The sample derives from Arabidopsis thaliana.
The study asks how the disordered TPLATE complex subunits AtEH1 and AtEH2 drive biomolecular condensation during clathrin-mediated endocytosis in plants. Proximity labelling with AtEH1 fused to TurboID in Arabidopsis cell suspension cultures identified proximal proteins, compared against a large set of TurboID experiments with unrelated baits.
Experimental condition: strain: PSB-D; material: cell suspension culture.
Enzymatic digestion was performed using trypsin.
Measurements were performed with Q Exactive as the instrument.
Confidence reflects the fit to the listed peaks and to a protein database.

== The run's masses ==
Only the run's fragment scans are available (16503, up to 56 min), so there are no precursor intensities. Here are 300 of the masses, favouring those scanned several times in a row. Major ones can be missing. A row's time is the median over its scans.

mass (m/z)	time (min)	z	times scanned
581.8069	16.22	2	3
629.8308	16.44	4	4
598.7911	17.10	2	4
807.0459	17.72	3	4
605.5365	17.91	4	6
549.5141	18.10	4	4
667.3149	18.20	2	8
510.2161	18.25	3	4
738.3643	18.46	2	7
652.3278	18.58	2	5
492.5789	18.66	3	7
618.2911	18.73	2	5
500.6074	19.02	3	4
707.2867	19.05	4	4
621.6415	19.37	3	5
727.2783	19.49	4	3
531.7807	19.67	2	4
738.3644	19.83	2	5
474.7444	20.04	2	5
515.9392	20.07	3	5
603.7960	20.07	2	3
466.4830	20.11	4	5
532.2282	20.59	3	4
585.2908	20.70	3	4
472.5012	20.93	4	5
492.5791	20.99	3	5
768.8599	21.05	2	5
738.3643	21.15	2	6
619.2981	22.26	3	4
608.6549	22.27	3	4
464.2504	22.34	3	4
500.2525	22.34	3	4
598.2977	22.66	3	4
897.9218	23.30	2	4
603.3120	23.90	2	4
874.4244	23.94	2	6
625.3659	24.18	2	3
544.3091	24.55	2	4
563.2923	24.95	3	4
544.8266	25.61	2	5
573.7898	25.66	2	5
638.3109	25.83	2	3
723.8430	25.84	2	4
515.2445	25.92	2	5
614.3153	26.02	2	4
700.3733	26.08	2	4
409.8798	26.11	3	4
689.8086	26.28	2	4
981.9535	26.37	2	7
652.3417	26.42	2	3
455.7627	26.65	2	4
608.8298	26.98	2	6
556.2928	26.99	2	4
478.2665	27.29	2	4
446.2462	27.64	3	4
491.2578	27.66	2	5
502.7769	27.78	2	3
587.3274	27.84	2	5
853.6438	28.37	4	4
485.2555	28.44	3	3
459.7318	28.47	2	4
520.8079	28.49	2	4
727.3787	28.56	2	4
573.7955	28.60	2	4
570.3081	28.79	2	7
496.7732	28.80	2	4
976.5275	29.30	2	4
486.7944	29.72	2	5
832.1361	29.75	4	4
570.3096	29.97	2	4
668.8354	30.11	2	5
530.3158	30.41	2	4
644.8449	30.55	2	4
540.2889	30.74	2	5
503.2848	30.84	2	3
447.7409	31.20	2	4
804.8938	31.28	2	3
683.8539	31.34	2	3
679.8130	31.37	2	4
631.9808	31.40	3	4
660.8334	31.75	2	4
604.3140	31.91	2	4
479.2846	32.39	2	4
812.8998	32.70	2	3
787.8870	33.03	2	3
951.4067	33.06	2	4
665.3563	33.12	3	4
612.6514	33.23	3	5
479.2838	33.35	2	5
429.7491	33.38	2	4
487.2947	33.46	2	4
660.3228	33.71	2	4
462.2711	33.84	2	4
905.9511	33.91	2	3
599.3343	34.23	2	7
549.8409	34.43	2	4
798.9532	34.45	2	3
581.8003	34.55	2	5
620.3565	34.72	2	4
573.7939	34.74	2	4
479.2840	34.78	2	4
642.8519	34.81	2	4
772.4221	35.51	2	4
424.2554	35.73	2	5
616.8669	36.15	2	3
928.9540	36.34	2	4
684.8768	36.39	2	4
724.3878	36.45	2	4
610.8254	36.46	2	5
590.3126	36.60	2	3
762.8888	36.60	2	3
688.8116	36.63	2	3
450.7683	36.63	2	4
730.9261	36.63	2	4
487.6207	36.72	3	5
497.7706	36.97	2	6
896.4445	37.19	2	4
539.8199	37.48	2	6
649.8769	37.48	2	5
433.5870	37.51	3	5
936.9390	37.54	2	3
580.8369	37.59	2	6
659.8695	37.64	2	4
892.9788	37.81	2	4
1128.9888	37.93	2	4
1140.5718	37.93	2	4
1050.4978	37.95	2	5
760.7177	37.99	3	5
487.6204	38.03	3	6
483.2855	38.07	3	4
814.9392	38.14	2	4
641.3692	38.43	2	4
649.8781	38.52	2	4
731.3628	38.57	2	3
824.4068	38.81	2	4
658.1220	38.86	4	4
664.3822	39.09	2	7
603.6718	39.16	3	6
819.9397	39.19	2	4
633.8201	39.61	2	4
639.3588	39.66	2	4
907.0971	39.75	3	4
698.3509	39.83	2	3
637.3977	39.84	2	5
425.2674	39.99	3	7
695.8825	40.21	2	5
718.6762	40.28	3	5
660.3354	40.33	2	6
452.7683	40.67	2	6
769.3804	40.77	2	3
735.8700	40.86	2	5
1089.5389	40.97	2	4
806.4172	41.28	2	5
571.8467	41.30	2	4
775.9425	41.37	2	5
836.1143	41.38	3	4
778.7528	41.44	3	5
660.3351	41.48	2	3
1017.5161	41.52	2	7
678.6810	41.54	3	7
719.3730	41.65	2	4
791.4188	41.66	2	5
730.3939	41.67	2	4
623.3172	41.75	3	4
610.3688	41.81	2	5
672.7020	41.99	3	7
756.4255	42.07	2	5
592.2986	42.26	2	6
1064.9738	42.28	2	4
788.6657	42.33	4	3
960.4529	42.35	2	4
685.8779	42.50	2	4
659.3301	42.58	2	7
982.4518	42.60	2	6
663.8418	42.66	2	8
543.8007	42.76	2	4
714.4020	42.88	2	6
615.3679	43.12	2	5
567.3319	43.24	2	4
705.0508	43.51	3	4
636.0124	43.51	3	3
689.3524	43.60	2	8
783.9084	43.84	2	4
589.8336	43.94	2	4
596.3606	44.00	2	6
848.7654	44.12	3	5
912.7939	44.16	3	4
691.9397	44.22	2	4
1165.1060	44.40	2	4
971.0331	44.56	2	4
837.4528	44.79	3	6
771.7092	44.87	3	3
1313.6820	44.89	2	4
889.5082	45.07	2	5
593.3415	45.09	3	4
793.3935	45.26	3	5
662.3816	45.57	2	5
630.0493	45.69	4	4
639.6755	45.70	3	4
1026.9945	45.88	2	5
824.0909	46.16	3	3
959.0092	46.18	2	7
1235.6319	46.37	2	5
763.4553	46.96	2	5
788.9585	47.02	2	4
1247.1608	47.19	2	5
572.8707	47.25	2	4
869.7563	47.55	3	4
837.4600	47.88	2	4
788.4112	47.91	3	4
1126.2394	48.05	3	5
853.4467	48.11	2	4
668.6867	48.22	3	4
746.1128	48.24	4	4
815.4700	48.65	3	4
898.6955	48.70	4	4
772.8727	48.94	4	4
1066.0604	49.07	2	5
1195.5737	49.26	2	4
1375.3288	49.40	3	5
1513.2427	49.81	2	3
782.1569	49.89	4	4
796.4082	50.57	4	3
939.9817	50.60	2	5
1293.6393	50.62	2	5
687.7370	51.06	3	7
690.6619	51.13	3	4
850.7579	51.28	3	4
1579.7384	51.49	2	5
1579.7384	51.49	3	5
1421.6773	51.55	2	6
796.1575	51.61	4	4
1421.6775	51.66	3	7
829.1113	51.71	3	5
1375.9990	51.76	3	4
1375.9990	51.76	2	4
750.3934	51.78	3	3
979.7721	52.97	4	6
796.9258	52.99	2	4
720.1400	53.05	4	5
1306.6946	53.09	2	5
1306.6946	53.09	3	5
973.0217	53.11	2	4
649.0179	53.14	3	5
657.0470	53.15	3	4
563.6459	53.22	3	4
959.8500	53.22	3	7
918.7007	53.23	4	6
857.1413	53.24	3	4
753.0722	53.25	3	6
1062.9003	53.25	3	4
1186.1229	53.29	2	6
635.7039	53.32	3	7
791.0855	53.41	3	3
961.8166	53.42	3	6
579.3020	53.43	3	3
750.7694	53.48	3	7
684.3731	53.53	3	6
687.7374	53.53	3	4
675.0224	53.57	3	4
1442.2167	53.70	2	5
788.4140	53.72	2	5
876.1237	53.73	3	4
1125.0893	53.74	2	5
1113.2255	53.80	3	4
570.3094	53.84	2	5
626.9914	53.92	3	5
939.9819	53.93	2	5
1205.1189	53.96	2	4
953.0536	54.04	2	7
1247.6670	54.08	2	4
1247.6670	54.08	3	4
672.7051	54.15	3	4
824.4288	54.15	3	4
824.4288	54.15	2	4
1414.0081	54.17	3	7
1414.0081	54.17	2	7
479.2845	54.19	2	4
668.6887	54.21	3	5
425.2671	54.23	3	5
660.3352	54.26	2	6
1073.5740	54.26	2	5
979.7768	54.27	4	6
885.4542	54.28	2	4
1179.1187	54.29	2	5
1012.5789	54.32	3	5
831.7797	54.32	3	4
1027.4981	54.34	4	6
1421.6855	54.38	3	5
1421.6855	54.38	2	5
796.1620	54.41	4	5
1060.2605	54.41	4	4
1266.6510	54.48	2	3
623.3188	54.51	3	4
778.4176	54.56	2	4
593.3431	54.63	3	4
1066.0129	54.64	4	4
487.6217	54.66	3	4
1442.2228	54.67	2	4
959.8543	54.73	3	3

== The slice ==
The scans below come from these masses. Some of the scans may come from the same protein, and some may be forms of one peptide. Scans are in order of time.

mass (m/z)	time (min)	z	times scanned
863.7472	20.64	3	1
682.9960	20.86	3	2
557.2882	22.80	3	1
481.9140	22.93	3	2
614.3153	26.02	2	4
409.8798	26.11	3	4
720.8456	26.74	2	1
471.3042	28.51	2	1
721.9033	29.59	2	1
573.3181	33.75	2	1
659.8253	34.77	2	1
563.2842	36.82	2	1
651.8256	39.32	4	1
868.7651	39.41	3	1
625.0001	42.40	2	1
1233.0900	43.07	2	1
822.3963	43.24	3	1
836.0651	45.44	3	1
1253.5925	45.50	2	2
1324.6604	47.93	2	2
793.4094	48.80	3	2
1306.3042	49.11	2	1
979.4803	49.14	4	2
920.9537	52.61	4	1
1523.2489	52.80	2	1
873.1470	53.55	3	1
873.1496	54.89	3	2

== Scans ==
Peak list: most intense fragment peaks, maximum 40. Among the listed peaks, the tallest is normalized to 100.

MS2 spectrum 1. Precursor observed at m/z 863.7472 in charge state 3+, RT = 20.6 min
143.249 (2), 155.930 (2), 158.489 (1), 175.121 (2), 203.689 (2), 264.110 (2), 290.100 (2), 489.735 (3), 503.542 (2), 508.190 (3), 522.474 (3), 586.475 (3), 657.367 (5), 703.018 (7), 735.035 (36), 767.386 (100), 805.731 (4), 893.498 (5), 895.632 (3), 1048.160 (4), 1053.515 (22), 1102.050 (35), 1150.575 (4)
Interpreted peaks:
767.386,y23+++
1102.050,y22++
1053.515,y21++
657.367,y6+
893.498,y8+
1150.575,y23++
805.731,y24+++
290.100,b3+
175.121,y1+
Peptide call: SSDPPPSSSSSSSGNVVHHVKPAGER - tentative

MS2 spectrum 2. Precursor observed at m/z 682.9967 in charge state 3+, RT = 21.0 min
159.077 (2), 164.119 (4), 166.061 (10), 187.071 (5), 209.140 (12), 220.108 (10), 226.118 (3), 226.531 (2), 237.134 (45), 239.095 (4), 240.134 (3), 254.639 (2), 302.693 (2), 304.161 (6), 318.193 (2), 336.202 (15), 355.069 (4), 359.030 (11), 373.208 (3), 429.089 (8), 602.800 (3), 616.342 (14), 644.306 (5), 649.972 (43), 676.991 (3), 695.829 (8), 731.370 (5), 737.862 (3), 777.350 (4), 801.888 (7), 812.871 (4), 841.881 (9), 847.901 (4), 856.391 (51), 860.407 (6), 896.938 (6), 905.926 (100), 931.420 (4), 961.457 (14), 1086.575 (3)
Interpreted peaks:
905.926,y16++
856.391,y15++
237.134,b2+
649.972,y17+++
336.202,b3+
961.457,y8+
616.342,y5+
209.140,a2+
695.829,y12++
860.407,y7+
187.071,internal GE
731.370,y6+
777.350,y13++
812.871,y14++
602.800,y10++
373.208,y3+
676.991,p-H2O+++
318.193,b3-H2O+
159.077,internal SA
Peptide call: VHVSAYGEDKTEDSRPEK - confident

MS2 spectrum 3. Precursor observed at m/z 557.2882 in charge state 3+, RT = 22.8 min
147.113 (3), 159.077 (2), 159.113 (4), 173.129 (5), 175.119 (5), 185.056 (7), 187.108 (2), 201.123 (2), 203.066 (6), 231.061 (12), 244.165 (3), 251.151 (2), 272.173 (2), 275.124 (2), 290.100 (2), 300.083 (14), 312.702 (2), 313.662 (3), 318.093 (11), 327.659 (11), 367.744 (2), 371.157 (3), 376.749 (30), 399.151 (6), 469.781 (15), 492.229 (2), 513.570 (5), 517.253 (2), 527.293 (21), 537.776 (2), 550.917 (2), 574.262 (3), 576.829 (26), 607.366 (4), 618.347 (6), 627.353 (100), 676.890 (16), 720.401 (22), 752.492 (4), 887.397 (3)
Interpreted peaks:
627.353,y11++
376.749,y6++
576.829,y10++
720.401,y13++
527.293,y9++
676.890,y12++
469.781,y8++
300.083,b3-H2O+
231.061,b2+
318.093,b3+
203.066,a2+
618.347,y11-H2O++
399.151,b4-H2O+
173.129,internal VT-CO
175.119,y1+
607.366,y5-NH3+
752.492,y6+
159.113,internal SV-CO
272.173,y2+
290.100,a3+
312.702,y5++
201.123,internal VT
187.108,internal SV
Peptide call: DDSVTVDADKPVRPR - confident

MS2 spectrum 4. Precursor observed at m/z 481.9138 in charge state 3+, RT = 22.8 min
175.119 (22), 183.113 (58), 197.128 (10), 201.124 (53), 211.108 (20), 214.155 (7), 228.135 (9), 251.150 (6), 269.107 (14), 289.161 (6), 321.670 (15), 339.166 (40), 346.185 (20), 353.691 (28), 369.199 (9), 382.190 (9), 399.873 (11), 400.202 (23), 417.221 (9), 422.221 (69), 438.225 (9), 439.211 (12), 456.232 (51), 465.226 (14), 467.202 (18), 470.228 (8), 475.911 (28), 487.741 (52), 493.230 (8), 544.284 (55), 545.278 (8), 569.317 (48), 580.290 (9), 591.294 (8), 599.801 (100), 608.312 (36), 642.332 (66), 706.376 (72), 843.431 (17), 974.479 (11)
Interpreted peaks:
599.801,y10-NH3++
706.376,y6+
422.221,y7++
544.284,y9++
201.124,a2+
487.741,y8++
456.232,y4+
569.317,y5+
339.166,b3-H2O+
608.312,y10++
353.691,y6++
475.911,p-H2O+++
175.119,y1+
211.108,b2-H2O+
843.431,y7+
269.107,internal MH
974.479,y8+
438.225,y4-H2O+
228.135,internal VQ
382.190,internal IMH
369.199,y3+
251.150,internal HL
Peptide call: EVQIMHHLSGHR - confident
Further peaks fit a co-eluting peptide: QFAHLEENQGKPGAAGGGR, 4+, precursor 481.74. Ions: y3+ 289.161, y4+ 346.185, y5+ 417.221, y7+ 545.278, y8+ 642.332

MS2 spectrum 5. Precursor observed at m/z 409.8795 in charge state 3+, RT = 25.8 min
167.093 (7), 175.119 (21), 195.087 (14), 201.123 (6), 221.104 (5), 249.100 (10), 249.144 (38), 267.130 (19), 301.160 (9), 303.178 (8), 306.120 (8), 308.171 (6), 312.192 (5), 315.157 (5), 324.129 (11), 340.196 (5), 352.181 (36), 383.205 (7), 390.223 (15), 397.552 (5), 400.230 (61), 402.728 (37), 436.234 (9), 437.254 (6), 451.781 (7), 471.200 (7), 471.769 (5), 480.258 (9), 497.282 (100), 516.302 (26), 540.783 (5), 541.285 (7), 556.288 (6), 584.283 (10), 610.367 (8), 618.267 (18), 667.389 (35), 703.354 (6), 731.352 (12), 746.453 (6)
Interpreted peaks:
497.282,y4+
400.230,y3+
249.144,y4++
402.728,y7++
667.389,y6+
175.119,y1+
618.267,b5+
195.087,internal HG
731.352,b6+
324.129,internal EHG
480.258,y4-NH3+
610.367,y5+
303.178,y2+
306.120,internal EHG-H2O
383.205,y3-NH3+
541.285,y9++ isotope
167.093,internal HG-CO
471.200,internal FEHG
308.171,internal HGL
703.354,a6+
540.783,y9++
Peptide call: FFEHGLPPQR - confident

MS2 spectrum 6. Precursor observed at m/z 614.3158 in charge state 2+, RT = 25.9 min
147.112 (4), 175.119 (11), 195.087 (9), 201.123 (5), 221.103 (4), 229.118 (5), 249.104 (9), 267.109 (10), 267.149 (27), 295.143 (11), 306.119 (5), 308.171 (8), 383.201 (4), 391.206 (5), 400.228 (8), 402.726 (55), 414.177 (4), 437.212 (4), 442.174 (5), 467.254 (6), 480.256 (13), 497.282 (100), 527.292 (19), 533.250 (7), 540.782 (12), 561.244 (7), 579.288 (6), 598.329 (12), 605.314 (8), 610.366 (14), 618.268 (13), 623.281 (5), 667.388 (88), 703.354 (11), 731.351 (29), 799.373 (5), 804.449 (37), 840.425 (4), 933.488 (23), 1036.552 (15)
The same neutral mass as scan 5, in a different charge state and at about the same time. Recurring here: that scan's b6+, y1+, y3+, y4+, y5+, y6+, y7++ and y9++.
Interpreted peaks:
497.282,y4+
667.388,y6+
402.726,y7++
804.449,y7+
731.351,b6+
267.149,a2+
933.488,y8+
610.366,y5+
480.256,y4-NH3+
618.268,b5+
540.782,y9++
295.143,b2+
703.354,a6+
175.119,y1+
267.109,internal EH
195.087,internal HG
605.314,p-H2O++
308.171,internal HGL
400.228,y3+
561.244,b4+
533.250,a4+
414.177,internal FEH
437.212,internal EHGL
383.201,y3-NH3+
Peptide call: FFEHGLPPQR - confident

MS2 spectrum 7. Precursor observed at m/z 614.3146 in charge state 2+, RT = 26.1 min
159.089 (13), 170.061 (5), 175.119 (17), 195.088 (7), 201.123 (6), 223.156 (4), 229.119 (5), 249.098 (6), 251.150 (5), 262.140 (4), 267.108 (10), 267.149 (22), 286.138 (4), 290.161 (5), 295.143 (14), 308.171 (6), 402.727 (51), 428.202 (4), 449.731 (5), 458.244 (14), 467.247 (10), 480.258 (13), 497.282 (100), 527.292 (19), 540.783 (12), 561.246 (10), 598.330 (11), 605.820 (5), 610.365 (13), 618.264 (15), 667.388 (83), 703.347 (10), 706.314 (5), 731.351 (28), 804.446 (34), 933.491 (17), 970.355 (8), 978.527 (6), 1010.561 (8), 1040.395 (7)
Same neutral mass as scan 5, at another charge and at about the same time. The peaks in common include scan 5's b5+, b6+, y1+, y4+, y5+, y6+, y7++ and y9++.
Interpreted peaks:
497.282,y4+
667.388,y6+
402.727,y7++
804.446,y7+
731.351,b6+
267.149,a2+
933.491,y8+
175.119,y1+
618.264,b5+
295.143,b2+
458.244,y8-H2O++
480.258,y4-NH3+
610.365,y5+
540.783,y9++
467.247,y8++
267.108,internal EH
561.246,b4+
195.088,internal HG
308.171,internal HGL
249.098,internal EH-H2O
Peptide call: FFEHGLPPQR - confident

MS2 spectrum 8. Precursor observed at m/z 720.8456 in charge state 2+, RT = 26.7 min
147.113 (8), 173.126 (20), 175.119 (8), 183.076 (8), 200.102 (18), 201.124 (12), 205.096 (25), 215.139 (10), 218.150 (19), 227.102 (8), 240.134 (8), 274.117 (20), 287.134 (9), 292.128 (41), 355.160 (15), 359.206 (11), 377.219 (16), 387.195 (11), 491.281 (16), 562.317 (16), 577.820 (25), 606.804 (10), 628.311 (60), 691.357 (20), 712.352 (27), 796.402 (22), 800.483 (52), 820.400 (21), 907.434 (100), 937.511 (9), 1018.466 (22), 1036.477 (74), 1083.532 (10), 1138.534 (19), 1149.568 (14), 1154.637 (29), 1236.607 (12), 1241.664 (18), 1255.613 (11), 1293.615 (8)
Interpreted peaks:
907.434,y9+
1036.477,y10+
292.128,b3+
205.096,b2+
1018.466,y10-H2O+
820.400,y8+
274.117,b3-H2O+
691.357,y7+
218.150,y2+
562.317,y6+
491.281,y5+
1149.568,y11+
201.124,y2-NH3+
147.113,y1+
1293.615,y13+
Peptide call: FGSLESEEASSVAK - confident
Further peaks fit a co-eluting peptide: AQSPEQPGSVILSK, 2+, precursor 720.89. Ions: b2+ 200.102, b3+ 287.134, y8+ 800.483, y11+ 1154.637, y12+ 1241.664

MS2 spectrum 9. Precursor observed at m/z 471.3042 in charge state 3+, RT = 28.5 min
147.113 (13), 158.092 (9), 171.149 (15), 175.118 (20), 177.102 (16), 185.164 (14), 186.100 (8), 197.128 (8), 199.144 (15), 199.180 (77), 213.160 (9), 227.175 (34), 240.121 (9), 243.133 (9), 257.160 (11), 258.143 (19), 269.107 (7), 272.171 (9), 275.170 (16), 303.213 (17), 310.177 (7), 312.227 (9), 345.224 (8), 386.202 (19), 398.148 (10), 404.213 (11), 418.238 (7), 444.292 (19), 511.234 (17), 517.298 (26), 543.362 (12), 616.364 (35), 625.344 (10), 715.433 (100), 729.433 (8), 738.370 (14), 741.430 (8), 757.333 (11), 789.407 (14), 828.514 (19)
Interpreted peaks: nothing assigned
Peptide call: no peptide assigned
Several fragments fit a peptide of similar m/z: IIVVLEQK, 2+, precursor 471.30. Ions: y1+ 147.113, b2+ 227.175, y2+ 275.170, y3+ 404.213, y4+ 517.298, y5+ 616.364, y6+ 715.433, y7+ 828.514

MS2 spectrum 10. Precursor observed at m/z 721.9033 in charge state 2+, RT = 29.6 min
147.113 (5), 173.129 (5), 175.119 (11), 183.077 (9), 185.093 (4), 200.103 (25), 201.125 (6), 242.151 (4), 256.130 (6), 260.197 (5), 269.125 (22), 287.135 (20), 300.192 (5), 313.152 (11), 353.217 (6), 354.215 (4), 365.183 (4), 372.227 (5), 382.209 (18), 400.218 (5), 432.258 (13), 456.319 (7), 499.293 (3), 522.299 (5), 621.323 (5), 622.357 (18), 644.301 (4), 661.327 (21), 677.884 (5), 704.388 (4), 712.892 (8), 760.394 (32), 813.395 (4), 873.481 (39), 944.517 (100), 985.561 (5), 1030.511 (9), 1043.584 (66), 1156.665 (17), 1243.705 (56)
Interpreted peaks:
944.517,y8+
1043.584,y9+
1243.705,y11+
873.481,y7+
760.394,y6+
200.103,b2+
269.125,b3-H2O+
661.327,y5+
287.135,b3+
622.357,y11++
382.209,b4-H2O+
1156.665,y10+
432.258,y3+
175.119,y1+
183.077,b2-NH3+
712.892,p-H2O++
201.125,internal SL
400.218,b4+
173.129,internal SL-CO
522.299,y9++
300.192,internal SLV
372.227,a4+
644.301,y5-NH3+
499.293,b5+
Peptide call: AQSLVALVNDKER - confident

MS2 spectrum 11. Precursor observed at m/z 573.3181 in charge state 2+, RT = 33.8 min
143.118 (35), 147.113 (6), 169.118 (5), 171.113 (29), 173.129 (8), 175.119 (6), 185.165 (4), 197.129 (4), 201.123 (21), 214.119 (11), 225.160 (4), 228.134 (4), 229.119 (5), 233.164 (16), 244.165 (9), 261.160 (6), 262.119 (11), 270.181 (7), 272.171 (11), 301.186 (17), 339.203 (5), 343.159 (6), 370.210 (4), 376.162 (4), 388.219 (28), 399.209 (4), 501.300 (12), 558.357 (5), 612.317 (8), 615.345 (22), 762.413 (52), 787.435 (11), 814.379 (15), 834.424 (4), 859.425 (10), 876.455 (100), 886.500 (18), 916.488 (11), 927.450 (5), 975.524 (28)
Interpreted peaks:
876.455,y8+
762.413,y7+
143.118,a2+
171.113,b2+
388.219,y4+
975.524,y9+
615.345,y6+
201.123,internal IS
301.186,y3+
501.300,y5+
214.119,internal VN
262.119,internal NF
859.425,y8-NH3+
244.165,y2+
173.129,internal IS-CO
270.181,b3+
147.113,y1+
376.162,internal NFN
228.134,internal NI
370.210,y4-H2O+
Peptide call: GLVNFNISGPK - confident

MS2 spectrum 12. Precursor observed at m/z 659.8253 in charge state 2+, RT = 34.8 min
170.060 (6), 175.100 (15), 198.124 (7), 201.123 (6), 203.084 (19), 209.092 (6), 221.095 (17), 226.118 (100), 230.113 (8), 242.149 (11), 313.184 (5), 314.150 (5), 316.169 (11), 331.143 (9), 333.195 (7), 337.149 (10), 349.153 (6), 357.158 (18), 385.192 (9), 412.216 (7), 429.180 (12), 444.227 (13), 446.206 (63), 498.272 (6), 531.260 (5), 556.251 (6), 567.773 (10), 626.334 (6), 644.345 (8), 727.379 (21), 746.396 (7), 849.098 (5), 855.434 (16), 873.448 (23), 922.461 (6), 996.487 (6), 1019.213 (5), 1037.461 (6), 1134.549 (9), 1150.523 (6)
Interpreted peaks:
226.118,internal QP
446.206,y4+
873.448,b8+
727.379,b7-H2O+
203.084,b2+
357.158,internal PQM
221.095,y2+
855.434,b8-H2O+
444.227,b4+
429.180,y4-NH3+
242.149,internal LQ
316.169,b3+
331.143,y3-H2O+
230.113,internal TQ
644.345,b6+
198.124,internal QP-CO
349.153,y3+
201.123,internal SL
626.334,b6-H2O+
313.184,internal ALQ
531.260,b5+
Peptide call: MALQSLTQPQMA - confident

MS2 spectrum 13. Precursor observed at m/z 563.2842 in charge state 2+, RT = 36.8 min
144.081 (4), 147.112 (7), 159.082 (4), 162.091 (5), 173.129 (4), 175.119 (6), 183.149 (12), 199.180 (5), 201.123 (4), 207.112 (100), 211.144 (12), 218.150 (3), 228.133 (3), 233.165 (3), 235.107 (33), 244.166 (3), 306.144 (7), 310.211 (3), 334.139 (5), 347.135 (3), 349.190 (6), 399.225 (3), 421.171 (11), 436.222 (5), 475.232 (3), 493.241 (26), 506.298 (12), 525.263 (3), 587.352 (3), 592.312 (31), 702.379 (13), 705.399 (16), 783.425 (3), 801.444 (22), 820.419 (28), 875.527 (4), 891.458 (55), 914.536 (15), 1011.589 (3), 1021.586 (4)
Interpreted peaks:
207.112,a2+
891.458,y9+
235.107,b2+
592.312,y6+
820.419,y8+
493.241,y5+
705.399,y7+
421.171,b4+
147.112,y1+
306.144,b3+
349.190,y3+
334.139,internal FAD
436.222,y4+
201.123,y2-NH3+
218.150,y2+
475.232,y5-H2O+
399.225,internal ADIV
347.135,internal GSMA
Peptide call: SFADIVGSMAK - confident

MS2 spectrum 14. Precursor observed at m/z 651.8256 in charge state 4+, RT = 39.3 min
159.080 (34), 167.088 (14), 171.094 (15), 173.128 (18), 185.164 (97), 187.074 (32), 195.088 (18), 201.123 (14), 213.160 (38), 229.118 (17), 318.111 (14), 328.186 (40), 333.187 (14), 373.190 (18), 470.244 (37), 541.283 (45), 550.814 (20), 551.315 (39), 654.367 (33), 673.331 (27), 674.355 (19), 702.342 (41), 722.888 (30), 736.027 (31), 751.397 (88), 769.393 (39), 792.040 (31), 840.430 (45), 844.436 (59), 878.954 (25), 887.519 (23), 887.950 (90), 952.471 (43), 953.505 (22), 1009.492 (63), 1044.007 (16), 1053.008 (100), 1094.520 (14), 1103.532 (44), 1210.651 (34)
Interpreted peaks:
1053.008,y20++
185.164,a2+
887.950,y17++
751.397,y15++
1009.492,y19++
844.436,y16++
840.430,y8+
541.283,y5+
1103.532,y21++
952.471,y18++
702.342,y20+++
328.186,b3+
769.393,y7+
213.160,b2+
470.244,y4+
1210.651,y12+
654.367,y6+
736.027,y21+++
722.888,y14++
673.331,y19+++
953.505,y9+
674.355,y13++
173.128,internal SL-CO
195.088,internal HG
229.118,internal LD
1044.007,y20-H2O++
1094.520,y21-H2O++
201.123,internal SL
333.187,y3+
Peptide call: VLDATSNESWGPHGSLLADIAHASR - confident

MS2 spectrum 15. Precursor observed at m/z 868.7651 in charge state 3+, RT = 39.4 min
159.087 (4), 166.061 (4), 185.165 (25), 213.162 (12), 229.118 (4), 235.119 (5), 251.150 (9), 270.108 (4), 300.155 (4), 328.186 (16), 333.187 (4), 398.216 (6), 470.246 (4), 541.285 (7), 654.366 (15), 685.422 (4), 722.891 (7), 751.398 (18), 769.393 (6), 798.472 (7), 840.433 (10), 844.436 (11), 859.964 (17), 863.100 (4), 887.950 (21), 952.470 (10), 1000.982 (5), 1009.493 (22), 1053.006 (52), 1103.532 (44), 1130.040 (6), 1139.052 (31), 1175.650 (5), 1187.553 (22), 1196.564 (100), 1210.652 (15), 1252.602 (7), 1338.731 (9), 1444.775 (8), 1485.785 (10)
Same neutral mass as scan 14, at another charge and at about the same time. Recurring here: scan 14's y14++, y15++, y16++, y17++, y18++, y19++, y20++ and y21++.
Interpreted peaks:
1196.564,y23++
1053.006,y20++
1103.532,y21++
1139.052,y22++
185.165,a2+
1009.493,y19++
1187.553,y23-H2O++
887.950,y17++
751.398,y15++
328.186,b3+
1210.652,y12+
654.366,y6+
213.162,b2+
844.436,y16++
952.470,y18++
840.433,y8+
1444.775,y14+
722.891,y14++
541.285,y5+
769.393,y7+
1130.040,y22-H2O++
1000.982,y19-NH3++
235.119,internal PH
229.118,internal LD
300.155,internal LDA
333.187,y3+
470.246,y4+
Peptide call: VLDATSNESWGPHGSLLADIAHASR - confident

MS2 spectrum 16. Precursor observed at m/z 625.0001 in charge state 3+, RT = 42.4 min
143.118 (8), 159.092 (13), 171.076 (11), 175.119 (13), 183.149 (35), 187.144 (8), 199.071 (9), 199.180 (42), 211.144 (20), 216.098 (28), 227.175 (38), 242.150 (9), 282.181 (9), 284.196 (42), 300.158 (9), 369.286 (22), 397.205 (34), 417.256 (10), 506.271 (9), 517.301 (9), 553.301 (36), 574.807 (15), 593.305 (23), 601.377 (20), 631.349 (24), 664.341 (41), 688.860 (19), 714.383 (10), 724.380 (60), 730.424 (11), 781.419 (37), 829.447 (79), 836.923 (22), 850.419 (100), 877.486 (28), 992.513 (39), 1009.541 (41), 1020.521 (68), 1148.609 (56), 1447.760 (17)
Interpreted peaks:
829.447,y15++
724.380,y13++
1148.609,y10+
992.513,y8+
553.301,y15+++
397.205,internal PLAD
877.486,y7+
216.098,b2+
631.349,y11++
601.377,y5+
688.860,y12++
1447.760,y13+
574.807,y10++
730.424,y6+
417.256,y3+
199.071,b2-NH3+
282.181,internal PLA
Peptide call: TNPLADIGVDFEAINRK - confident
Further peaks fit a co-eluting peptide: LLGIWASPFSR, 2+, precursor 623.85. Ions: y1+ 175.119, b2+ 227.175, b3+ 284.196, y4+ 506.271, y5+ 593.305, y6+ 664.341, y7+ 850.419, y9+ 1020.521

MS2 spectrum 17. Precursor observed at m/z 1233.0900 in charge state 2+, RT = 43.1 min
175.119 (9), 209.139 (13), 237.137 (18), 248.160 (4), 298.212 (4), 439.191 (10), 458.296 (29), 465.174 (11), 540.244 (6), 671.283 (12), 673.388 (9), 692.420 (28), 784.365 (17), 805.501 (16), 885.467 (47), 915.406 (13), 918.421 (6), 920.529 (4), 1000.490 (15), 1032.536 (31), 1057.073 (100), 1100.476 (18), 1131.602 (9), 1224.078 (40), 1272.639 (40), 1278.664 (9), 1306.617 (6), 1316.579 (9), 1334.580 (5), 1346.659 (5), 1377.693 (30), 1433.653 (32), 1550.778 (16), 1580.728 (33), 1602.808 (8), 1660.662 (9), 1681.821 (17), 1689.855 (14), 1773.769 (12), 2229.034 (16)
Interpreted peaks:
885.467,y8+
1224.078,p-H2O++
1580.728,b14+
1433.653,b13+
1032.536,y9+
458.296,y4+
1100.476,b10+
237.137,b2+
1681.821,y15+
784.365,b7+
2229.034,y20+
1550.778,y14+
209.139,a2+
915.406,b8+
671.283,b6+
439.191,b4+
1278.664,y11+
1131.602,y10+
1316.579,b12-H2O+
673.388,y6+
540.244,b5+
1334.580,b12+
248.160,y2+
Peptide call: HVSDTMLMNASFVFPDNTPLTK - confident

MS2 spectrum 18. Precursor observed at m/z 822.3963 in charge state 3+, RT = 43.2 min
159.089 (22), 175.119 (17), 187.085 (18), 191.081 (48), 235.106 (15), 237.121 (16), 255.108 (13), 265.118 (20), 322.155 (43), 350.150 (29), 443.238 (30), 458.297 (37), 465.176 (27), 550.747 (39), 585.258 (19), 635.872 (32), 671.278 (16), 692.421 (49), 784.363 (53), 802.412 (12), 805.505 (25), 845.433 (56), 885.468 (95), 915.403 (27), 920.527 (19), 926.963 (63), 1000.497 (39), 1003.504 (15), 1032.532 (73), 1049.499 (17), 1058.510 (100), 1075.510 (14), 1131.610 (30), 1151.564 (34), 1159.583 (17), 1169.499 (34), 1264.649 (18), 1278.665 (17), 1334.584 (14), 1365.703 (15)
Same neutral mass as scan 17, at another charge and at about the same time. The peaks in common include that scan's b7+, b8+, b12+, y4+, y8+, y9+, y10+ and y11+.
Interpreted peaks:
885.468,y8+
1032.532,y9+
784.363,b7+
550.747,b10++
458.297,y4+
1169.499,b11-H2O+
443.238,y8++
1131.610,y10+
915.403,b8+
585.258,b11-H2O++
1278.665,y11+
671.278,b6+
1365.703,y12+
1334.584,b12+
Peptide call: HVSDTMLMNASFVFPDNTPLTK - fairly confident
Further peaks fit a co-eluting peptide: YWDFYSSESLEHDLPGHLLR, 3+, precursor 822.06. Ions: y1+ 175.119, b2+ 350.150, b3+ 465.176, y6+ 692.421, y7+ 805.505, y8+ 920.527

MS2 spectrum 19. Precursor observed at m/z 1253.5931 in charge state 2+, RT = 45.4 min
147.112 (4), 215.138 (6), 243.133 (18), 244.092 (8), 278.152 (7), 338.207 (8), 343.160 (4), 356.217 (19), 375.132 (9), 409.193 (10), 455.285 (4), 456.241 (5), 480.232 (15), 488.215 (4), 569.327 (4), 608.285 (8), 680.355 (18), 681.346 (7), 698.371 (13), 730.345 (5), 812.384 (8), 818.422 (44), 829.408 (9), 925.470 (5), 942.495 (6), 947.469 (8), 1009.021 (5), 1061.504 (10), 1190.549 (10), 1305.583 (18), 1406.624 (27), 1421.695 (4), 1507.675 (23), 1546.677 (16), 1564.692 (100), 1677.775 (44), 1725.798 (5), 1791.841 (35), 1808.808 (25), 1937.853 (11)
Interpreted peaks:
1564.692,y14+
818.422,y7+
1677.775,y15+
1406.624,y12+
1808.808,y16+
1507.675,y13+
356.217,b3+
1305.583,y11+
680.355,b6-H2O+
243.133,b2+
1546.677,y14-H2O+
480.232,y4+
698.371,b6+
1937.853,y17+
1190.549,y10+
409.193,y3+
1061.504,y9+
829.408,b7+
375.132,internal NEM
812.384,b7-NH3+
244.092,internal NE
608.285,y5+
947.469,y8+
338.207,b3-H2O+
681.346,b6-NH3+
278.152,y2+
215.138,a2+
942.495,b8+
456.241,internal LVNE
925.470,b8-NH3+
488.215,internal NEML
455.285,b4+
343.160,internal VNE
569.327,b5+
147.112,y1+
Peptide call: ELLVNEMLGTTDENEPLQAMMK - confident

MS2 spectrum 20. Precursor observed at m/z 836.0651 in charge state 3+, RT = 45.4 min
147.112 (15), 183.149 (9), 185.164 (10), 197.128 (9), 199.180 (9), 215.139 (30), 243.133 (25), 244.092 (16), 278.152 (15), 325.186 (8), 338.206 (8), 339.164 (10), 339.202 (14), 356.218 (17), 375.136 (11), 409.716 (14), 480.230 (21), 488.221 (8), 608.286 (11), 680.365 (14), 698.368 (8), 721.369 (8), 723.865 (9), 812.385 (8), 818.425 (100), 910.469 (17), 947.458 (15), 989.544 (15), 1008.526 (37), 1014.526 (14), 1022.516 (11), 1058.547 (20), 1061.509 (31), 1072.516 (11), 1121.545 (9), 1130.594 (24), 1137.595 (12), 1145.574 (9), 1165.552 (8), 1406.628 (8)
Same neutral mass as scan 19, in a different charge state and at about the same time. Recurring here: scan 19's y1+, y2+, y4+, y5+, y7+, y8+, y9+ and y12+.
Interpreted peaks:
818.425,y7+
1061.509,y9+
215.139,a2+
243.133,b2+
480.230,y4+
356.218,b3+
244.092,internal NE
147.112,y1+
278.152,y2+
947.458,y8+
409.716,y7++
339.202,internal PLQ
680.365,b6-H2O+
375.136,internal NEM
608.286,y5+
721.369,y6+
1406.628,y12+
698.368,b6+
812.385,b7-NH3+
338.206,b3-H2O+
Peptide call: ELLVNEMLGTTDENEPLQAMMK - confident

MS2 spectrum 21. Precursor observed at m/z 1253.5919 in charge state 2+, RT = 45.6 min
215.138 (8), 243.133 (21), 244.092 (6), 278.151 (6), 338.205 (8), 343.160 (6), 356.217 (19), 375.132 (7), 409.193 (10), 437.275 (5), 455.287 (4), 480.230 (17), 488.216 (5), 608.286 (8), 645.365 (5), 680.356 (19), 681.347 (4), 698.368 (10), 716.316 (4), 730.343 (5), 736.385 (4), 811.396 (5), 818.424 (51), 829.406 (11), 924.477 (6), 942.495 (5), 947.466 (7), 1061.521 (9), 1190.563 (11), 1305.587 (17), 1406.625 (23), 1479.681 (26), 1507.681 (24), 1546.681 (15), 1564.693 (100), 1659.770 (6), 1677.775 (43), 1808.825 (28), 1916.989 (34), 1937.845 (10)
The same precursor as scan 19 and at about the same time. The peaks in common include scan 19's y10+, y11+, y12+, y13+, y14+, y15+, y16+ and y17+.
Interpreted peaks:
1564.693,y14+
818.424,y7+
1677.775,y15+
1808.825,y16+
1507.681,y13+
1406.625,y12+
243.133,b2+
356.217,b3+
680.356,b6-H2O+
1305.587,y11+
480.230,y4+
1546.681,y14-H2O+
829.406,b7+
1190.563,y10+
1937.845,y17+
409.193,y3+
698.368,b6+
1061.521,y9+
338.205,b3-H2O+
215.138,a2+
608.286,y5+
375.132,internal NEM
947.466,y8+
1659.770,y15-H2O+
244.092,internal NE
278.151,y2+
343.160,internal VNE
924.477,b8-H2O+
942.495,b8+
811.396,b7-H2O+
488.216,internal NEML
437.275,b4-H2O+
455.287,b4+
681.347,b6-NH3+
Peptide call: ELLVNEMLGTTDENEPLQAMMK - confident

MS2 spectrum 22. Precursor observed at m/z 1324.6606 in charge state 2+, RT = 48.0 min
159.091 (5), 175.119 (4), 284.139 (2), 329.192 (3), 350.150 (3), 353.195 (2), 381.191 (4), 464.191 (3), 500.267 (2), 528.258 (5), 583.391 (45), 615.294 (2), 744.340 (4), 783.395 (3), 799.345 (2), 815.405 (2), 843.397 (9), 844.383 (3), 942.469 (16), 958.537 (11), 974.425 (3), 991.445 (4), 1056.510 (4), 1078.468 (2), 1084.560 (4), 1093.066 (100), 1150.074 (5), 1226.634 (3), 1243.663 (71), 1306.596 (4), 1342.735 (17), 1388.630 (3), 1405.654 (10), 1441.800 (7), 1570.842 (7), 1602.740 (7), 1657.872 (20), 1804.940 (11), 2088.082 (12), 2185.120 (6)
Interpreted peaks:
1093.066,y19++
1243.663,y11+
583.391,y5+
1657.872,y15+
1342.735,y12+
2088.082,y18+
1804.940,y16+
958.537,y8+
1405.654,b11+
1441.800,y13+
1570.842,y14+
2185.120,y19+
159.091,W immonium
528.258,internal PPWF
991.445,b7+
175.119,y1+
1306.596,b10+
381.191,internal PPW
1084.560,y19-NH3++
1388.630,b11-NH3+
464.191,b3+
974.425,b7-NH3+
1226.634,y11-NH3+
844.383,b6+
350.150,b2+
615.294,internal PPWFS
284.139,internal PW
1078.468,b8+
Peptide call: WYNPPWFSEVVPSTPYDPLVVR - confident

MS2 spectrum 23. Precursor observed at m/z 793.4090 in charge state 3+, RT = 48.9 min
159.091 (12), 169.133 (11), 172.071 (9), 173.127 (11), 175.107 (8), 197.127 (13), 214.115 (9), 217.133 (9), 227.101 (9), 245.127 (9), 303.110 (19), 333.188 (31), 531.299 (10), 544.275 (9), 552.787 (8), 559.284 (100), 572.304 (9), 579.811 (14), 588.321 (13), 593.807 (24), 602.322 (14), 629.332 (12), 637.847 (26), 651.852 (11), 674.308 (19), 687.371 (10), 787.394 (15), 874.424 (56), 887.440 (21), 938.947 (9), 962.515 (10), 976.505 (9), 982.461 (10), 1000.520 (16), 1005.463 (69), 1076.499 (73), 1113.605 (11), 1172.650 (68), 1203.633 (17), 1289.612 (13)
Interpreted peaks:
559.284,y4+
1076.499,y9+
1005.463,y8+
874.424,y7+
333.188,y2+
593.807,b10-NH3++
674.308,y5+
1203.633,b10+
787.394,y6+
602.322,b10++
1289.612,y11+
197.127,b2+
159.091,W immonium
169.133,a2+
651.852,b11++
687.371,b12++
227.101,internal PE
214.115,internal NV
976.505,b8+
217.133,internal PF-CO
245.127,internal PF
572.304,b5+
Peptide call: VPFLDKEFLNVAMSIDPEWK - tentative; alternatively VPFLDKEFINVAMSIDPEWK - tentative
The I/L forms fit the peaks equally well.

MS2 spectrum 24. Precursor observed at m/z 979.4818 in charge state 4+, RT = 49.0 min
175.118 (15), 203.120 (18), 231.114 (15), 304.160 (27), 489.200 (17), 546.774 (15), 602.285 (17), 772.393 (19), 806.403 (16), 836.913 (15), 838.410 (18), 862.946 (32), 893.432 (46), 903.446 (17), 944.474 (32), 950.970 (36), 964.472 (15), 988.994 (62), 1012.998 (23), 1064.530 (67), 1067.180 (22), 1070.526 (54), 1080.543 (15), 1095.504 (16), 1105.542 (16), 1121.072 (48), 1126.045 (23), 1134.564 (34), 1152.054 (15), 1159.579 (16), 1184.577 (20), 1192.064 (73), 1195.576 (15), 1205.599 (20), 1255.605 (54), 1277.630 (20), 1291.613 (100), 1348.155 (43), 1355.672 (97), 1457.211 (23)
Interpreted peaks:
1291.613,y22++
1192.064,y20++
988.994,y17++
1070.526,y18++
1348.155,y23++
1134.564,y19++
304.160,y2+
1126.045,y19-NH3++
1457.211,y25++
772.393,y13++
203.120,a2+
838.410,y7+
489.200,b4+
602.285,b5+
903.446,b8+
1080.543,y9+
175.118,y1+
231.114,b2+
Peptide call: VMEEILSTVSMLAQDQYGNYVVQHVLEHGKPDER - fairly confident

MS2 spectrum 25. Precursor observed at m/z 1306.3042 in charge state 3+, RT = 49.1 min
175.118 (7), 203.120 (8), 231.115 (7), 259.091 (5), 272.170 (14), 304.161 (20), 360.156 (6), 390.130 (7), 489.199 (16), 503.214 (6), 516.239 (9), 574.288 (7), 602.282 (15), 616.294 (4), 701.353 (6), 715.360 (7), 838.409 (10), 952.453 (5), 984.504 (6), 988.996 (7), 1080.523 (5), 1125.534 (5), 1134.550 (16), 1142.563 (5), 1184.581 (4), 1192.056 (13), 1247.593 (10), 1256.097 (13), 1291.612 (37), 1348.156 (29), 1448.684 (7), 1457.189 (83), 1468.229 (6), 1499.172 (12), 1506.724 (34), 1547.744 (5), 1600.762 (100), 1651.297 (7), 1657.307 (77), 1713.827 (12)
Interpreted peaks:
1600.762,y28++
1457.189,y25++
1657.307,y29++
1291.612,y22++
1506.724,y26++
1348.156,y23++
304.161,y2+
1134.550,y19++
489.199,b4+
602.282,b5+
1192.056,y20++
1256.097,y21++
1247.593,y21-NH3++
838.409,y7+
516.239,y4+
203.120,a2+
1448.684,y25-NH3++
574.288,a5+
175.118,y1+
715.360,b6+
988.996,y17++
231.115,b2+
390.130,internal MEE
984.504,b9-H2O+
503.214,internal MEEI
701.353,y6+
360.156,b3+
259.091,internal EE
Peptide call: VMEEILSTVSMLAQDQYGNYVVQHVLEHGKPDER as its M+2 isotope - confident

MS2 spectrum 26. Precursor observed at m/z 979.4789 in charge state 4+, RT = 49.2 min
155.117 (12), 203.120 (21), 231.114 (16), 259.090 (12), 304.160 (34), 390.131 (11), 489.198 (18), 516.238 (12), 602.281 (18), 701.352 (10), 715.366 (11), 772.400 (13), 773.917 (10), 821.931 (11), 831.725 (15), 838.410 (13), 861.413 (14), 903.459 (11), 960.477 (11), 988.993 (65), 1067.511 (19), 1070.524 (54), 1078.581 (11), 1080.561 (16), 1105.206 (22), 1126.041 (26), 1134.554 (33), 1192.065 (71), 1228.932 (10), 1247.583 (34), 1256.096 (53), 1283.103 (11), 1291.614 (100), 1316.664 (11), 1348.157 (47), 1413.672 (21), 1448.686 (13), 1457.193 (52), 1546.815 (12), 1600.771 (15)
The same precursor as scan 24 and at about the same time. Shared peaks include that scan's y13++, y17++, y18++, y19++, y20++, y22++, y23++ and y25++.
Interpreted peaks:
1291.614,y22++
1192.065,y20++
988.993,y17++
1070.524,y18++
1256.096,y21++
1457.193,y25++
1348.157,y23++
304.160,y2+
1247.583,b33+++
1134.554,y19++
1126.041,y19-NH3++
1105.206,y29+++
203.120,a2+
1413.672,y24++
1067.511,y28+++
489.198,b4+
602.281,b5+
231.114,b2+
1600.771,y28++
861.413,y22+++
838.410,y7+
772.400,y13++
1448.686,y25-NH3++
516.238,y4+
259.090,internal EE
1316.664,y11+
821.931,y14++
960.477,y16++
715.366,b6+
1283.103,y22-NH3++
390.131,internal MEE
1228.932,y32+++
701.352,y6+
Peptide call: VMEEILSTVSMLAQDQYGNYVVQHVLEHGKPDER - confident

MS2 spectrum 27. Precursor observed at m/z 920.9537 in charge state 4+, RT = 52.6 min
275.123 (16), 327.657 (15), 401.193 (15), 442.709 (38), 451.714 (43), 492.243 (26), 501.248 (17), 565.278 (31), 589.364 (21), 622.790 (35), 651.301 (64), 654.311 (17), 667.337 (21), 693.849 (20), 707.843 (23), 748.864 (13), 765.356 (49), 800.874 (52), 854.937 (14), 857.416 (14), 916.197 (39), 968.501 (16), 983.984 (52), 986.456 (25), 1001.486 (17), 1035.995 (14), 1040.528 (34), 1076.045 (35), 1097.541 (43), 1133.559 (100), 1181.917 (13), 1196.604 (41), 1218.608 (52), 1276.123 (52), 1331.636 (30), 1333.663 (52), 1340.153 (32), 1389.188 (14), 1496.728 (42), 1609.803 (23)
Interpreted peaks:
1133.559,y19++
651.301,b11++
1218.608,y21++
1276.123,y22++
983.984,y16++
800.874,b14++
1333.663,y11+
765.356,b13++
451.714,b7++
1097.541,y9+
1496.728,y12+
1196.604,y10+
916.197,p-H2O++++
442.709,b7-H2O++
1076.045,y18++
622.790,b10++
1040.528,y17++
1340.153,y23++
565.278,b9++
1331.636,y23-NH3++
492.243,b8-H2O++
986.456,b17++
707.843,b12++
1609.803,y13+
667.337,y11++
589.364,y5+
1001.486,b8+
501.248,b8++
654.311,b5+
275.123,b2+
968.501,y8+
327.657,b5++
401.193,b6++
1035.995,b18++
857.416,b15++
854.937,y14++
748.864,y12++
Peptide call: HHELHFTVQDGIDAIEEVIYHVETYDVTTIR as its M+1 isotope - confident

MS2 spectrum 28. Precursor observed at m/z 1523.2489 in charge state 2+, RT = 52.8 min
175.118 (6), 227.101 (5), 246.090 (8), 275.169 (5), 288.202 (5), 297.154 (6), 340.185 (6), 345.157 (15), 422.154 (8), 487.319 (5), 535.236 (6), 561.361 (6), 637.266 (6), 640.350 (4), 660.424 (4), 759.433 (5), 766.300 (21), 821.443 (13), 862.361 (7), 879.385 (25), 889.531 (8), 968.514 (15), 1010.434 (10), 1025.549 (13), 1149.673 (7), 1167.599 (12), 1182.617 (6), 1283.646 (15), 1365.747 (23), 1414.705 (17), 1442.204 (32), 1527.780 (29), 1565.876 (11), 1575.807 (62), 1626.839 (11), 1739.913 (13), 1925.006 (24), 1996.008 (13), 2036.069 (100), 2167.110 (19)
Interpreted peaks:
2036.069,y18+
1527.780,y13+
879.385,b7+
766.300,b6+
2167.110,y19+
1414.705,y12+
968.514,y8+
345.157,b3+
1283.646,y11+
821.443,y7+
1739.913,y15+
1626.839,y14+
1010.434,b8+
246.090,b2+
422.154,internal YEE
862.361,b7-NH3+
1182.617,y10+
535.236,internal YEEI
637.266,b5+
297.154,internal PQA
487.319,y4+
275.169,y2+
Peptide call: NMVYEEIMPQALVLMTDVFGNYVIQK - fairly confident

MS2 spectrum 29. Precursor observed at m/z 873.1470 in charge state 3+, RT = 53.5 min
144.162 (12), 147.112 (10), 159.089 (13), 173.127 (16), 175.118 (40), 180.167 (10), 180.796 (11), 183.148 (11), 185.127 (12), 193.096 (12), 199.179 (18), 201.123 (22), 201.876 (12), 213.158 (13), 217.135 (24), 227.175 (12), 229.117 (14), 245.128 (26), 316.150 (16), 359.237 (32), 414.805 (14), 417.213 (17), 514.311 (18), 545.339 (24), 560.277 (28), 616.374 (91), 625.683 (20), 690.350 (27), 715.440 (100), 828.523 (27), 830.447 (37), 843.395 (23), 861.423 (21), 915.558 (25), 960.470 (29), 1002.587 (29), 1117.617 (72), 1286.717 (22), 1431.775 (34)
Interpreted peaks:
715.440,y7+
616.374,y6+
1117.617,y11+
175.118,y1+
1431.775,y15+
359.237,y3+
960.470,b9+
1002.587,y10+
560.277,b5+
828.523,y8+
245.128,b2+
915.558,y9+
545.339,y5+
217.135,a2+
843.395,b8-H2O+
201.123,internal LS
861.423,b8+
199.179,internal LL-CO
173.127,internal LS-CO
316.150,internal TDV
229.117,internal LD
213.158,internal VL
227.175,internal LL
185.127,internal AL
Peptide call: LMTDVPFGVLLSGGLDSSLVASVALR - confident

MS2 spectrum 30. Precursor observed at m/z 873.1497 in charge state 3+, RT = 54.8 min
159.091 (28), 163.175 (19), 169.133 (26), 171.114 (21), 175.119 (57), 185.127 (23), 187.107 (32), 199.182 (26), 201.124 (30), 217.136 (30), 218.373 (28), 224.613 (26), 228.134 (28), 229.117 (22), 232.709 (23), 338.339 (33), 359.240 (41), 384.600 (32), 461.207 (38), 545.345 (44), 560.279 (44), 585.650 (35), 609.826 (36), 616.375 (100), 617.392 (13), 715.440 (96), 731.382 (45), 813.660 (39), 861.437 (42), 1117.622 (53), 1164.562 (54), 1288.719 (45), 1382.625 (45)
The same precursor as scan 29. Recurring here: scan 29's b5+, y1+, y3+, y5+, y6+, y7+ and y11+.
Interpreted peaks:
616.375,y6+
715.440,y7+
175.119,y1+
1117.622,y11+
560.279,b5+
545.345,y5+
359.240,y3+
461.207,b4+
187.107,internal SV
201.124,internal LS
217.136,a2+
228.134,internal GGL
185.127,internal AL
229.117,internal LD
171.114,internal GL
Peptide call: LMTDVPFGVLLSGGLDSSLVASVALR - fairly confident

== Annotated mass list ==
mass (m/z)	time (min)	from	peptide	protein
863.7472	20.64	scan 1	SSDPPPSSSSSSSGNVVHHVKPAGER (uncertain)	CPK3, if the peptide is right
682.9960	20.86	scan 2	VHVSAYGEDKTEDSRPEK	ASN3
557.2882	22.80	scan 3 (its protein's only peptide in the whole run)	DDSVTVDADKPVRPR	hypothetical protein (A0A7G2FCA0) (rests on one peptide)
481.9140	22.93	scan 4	EVQIMHHLSGHR	CPK3
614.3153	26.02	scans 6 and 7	FFEHGLPPQR	APUM1 (or a close relative)
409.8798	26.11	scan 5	FFEHGLPPQR	APUM1 (or a close relative)
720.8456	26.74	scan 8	FGSLESEEASSVAK	WPP1
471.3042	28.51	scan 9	unassigned	-
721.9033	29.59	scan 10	AQSLVALVNDKER	EPSIN3
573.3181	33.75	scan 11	GLVNFNISGPK	EPSIN3
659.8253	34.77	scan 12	MALQSLTQPQMA	APUM1 (or a close relative)
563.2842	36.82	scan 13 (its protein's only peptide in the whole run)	SFADIVGSMAK	hypothetical protein (A0A7G2E565) (rests on one peptide)
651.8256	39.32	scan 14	VLDATSNESWGPHGSLLADIAHASR	EPSIN3
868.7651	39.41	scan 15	VLDATSNESWGPHGSLLADIAHASR	EPSIN3
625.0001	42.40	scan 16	TNPLADIGVDFEAINRK	EPSIN3
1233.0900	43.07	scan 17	HVSDTMLMNASFVFPDNTPLTK	a variant or close relative of ASN3
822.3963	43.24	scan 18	HVSDTMLMNASFVFPDNTPLTK	a variant or close relative of ASN3
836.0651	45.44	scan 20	ELLVNEMLGTTDENEPLQAMMK	APUM1 (or a close relative)
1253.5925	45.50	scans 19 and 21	ELLVNEMLGTTDENEPLQAMMK	APUM1 (or a close relative)
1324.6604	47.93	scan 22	WYNPPWFSEVVPSTPYDPLVVR	ASN3
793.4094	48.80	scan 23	VPFLDKEFLNVAMSIDPEWK (I or L uncertain)	ASN3 (or a close relative)
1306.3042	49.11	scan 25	VMEEILSTVSMLAQDQYGNYVVQHVLEHGKPDER as its M+2 isotope	APUM1
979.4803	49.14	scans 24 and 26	VMEEILSTVSMLAQDQYGNYVVQHVLEHGKPDER	APUM1
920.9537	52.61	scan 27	HHELHFTVQDGIDAIEEVIYHVETYDVTTIR as its M+1 isotope	ASN3
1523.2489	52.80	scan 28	NMVYEEIMPQALVLMTDVFGNYVIQK	APUM1
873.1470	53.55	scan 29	LMTDVPFGVLLSGGLDSSLVASVALR	ASN3
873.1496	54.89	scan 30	LMTDVPFGVLLSGGLDSSLVASVALR	ASN3

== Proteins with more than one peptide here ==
- Scans 2, 17, 18, 22, 23, 27, 29 and 30: 6 peptides of Asparagine synthetase [glutamine-hydrolyzing] 3 (ASN3, Q9LFU1) or of its close relatives.
- Scans 5, 6, 7, 12, 19, 20, 21, 24, 25, 26 and 28: 5 peptides of Pumilio homolog 1 (APUM1, Q9ZW07). These scans cover residues 661-696, 808-841, 878-899 and 957-968 of its 968 residues. 3 of the peptides could also come from a close relative.
- Scans 10, 11, 14, 15 and 16: 4 peptides of Clathrin interactor EPSIN 3 (EPSIN3, Q93YP4). These scans cover residues 30-54, 133-145 and 837-864 of its 1024 residues.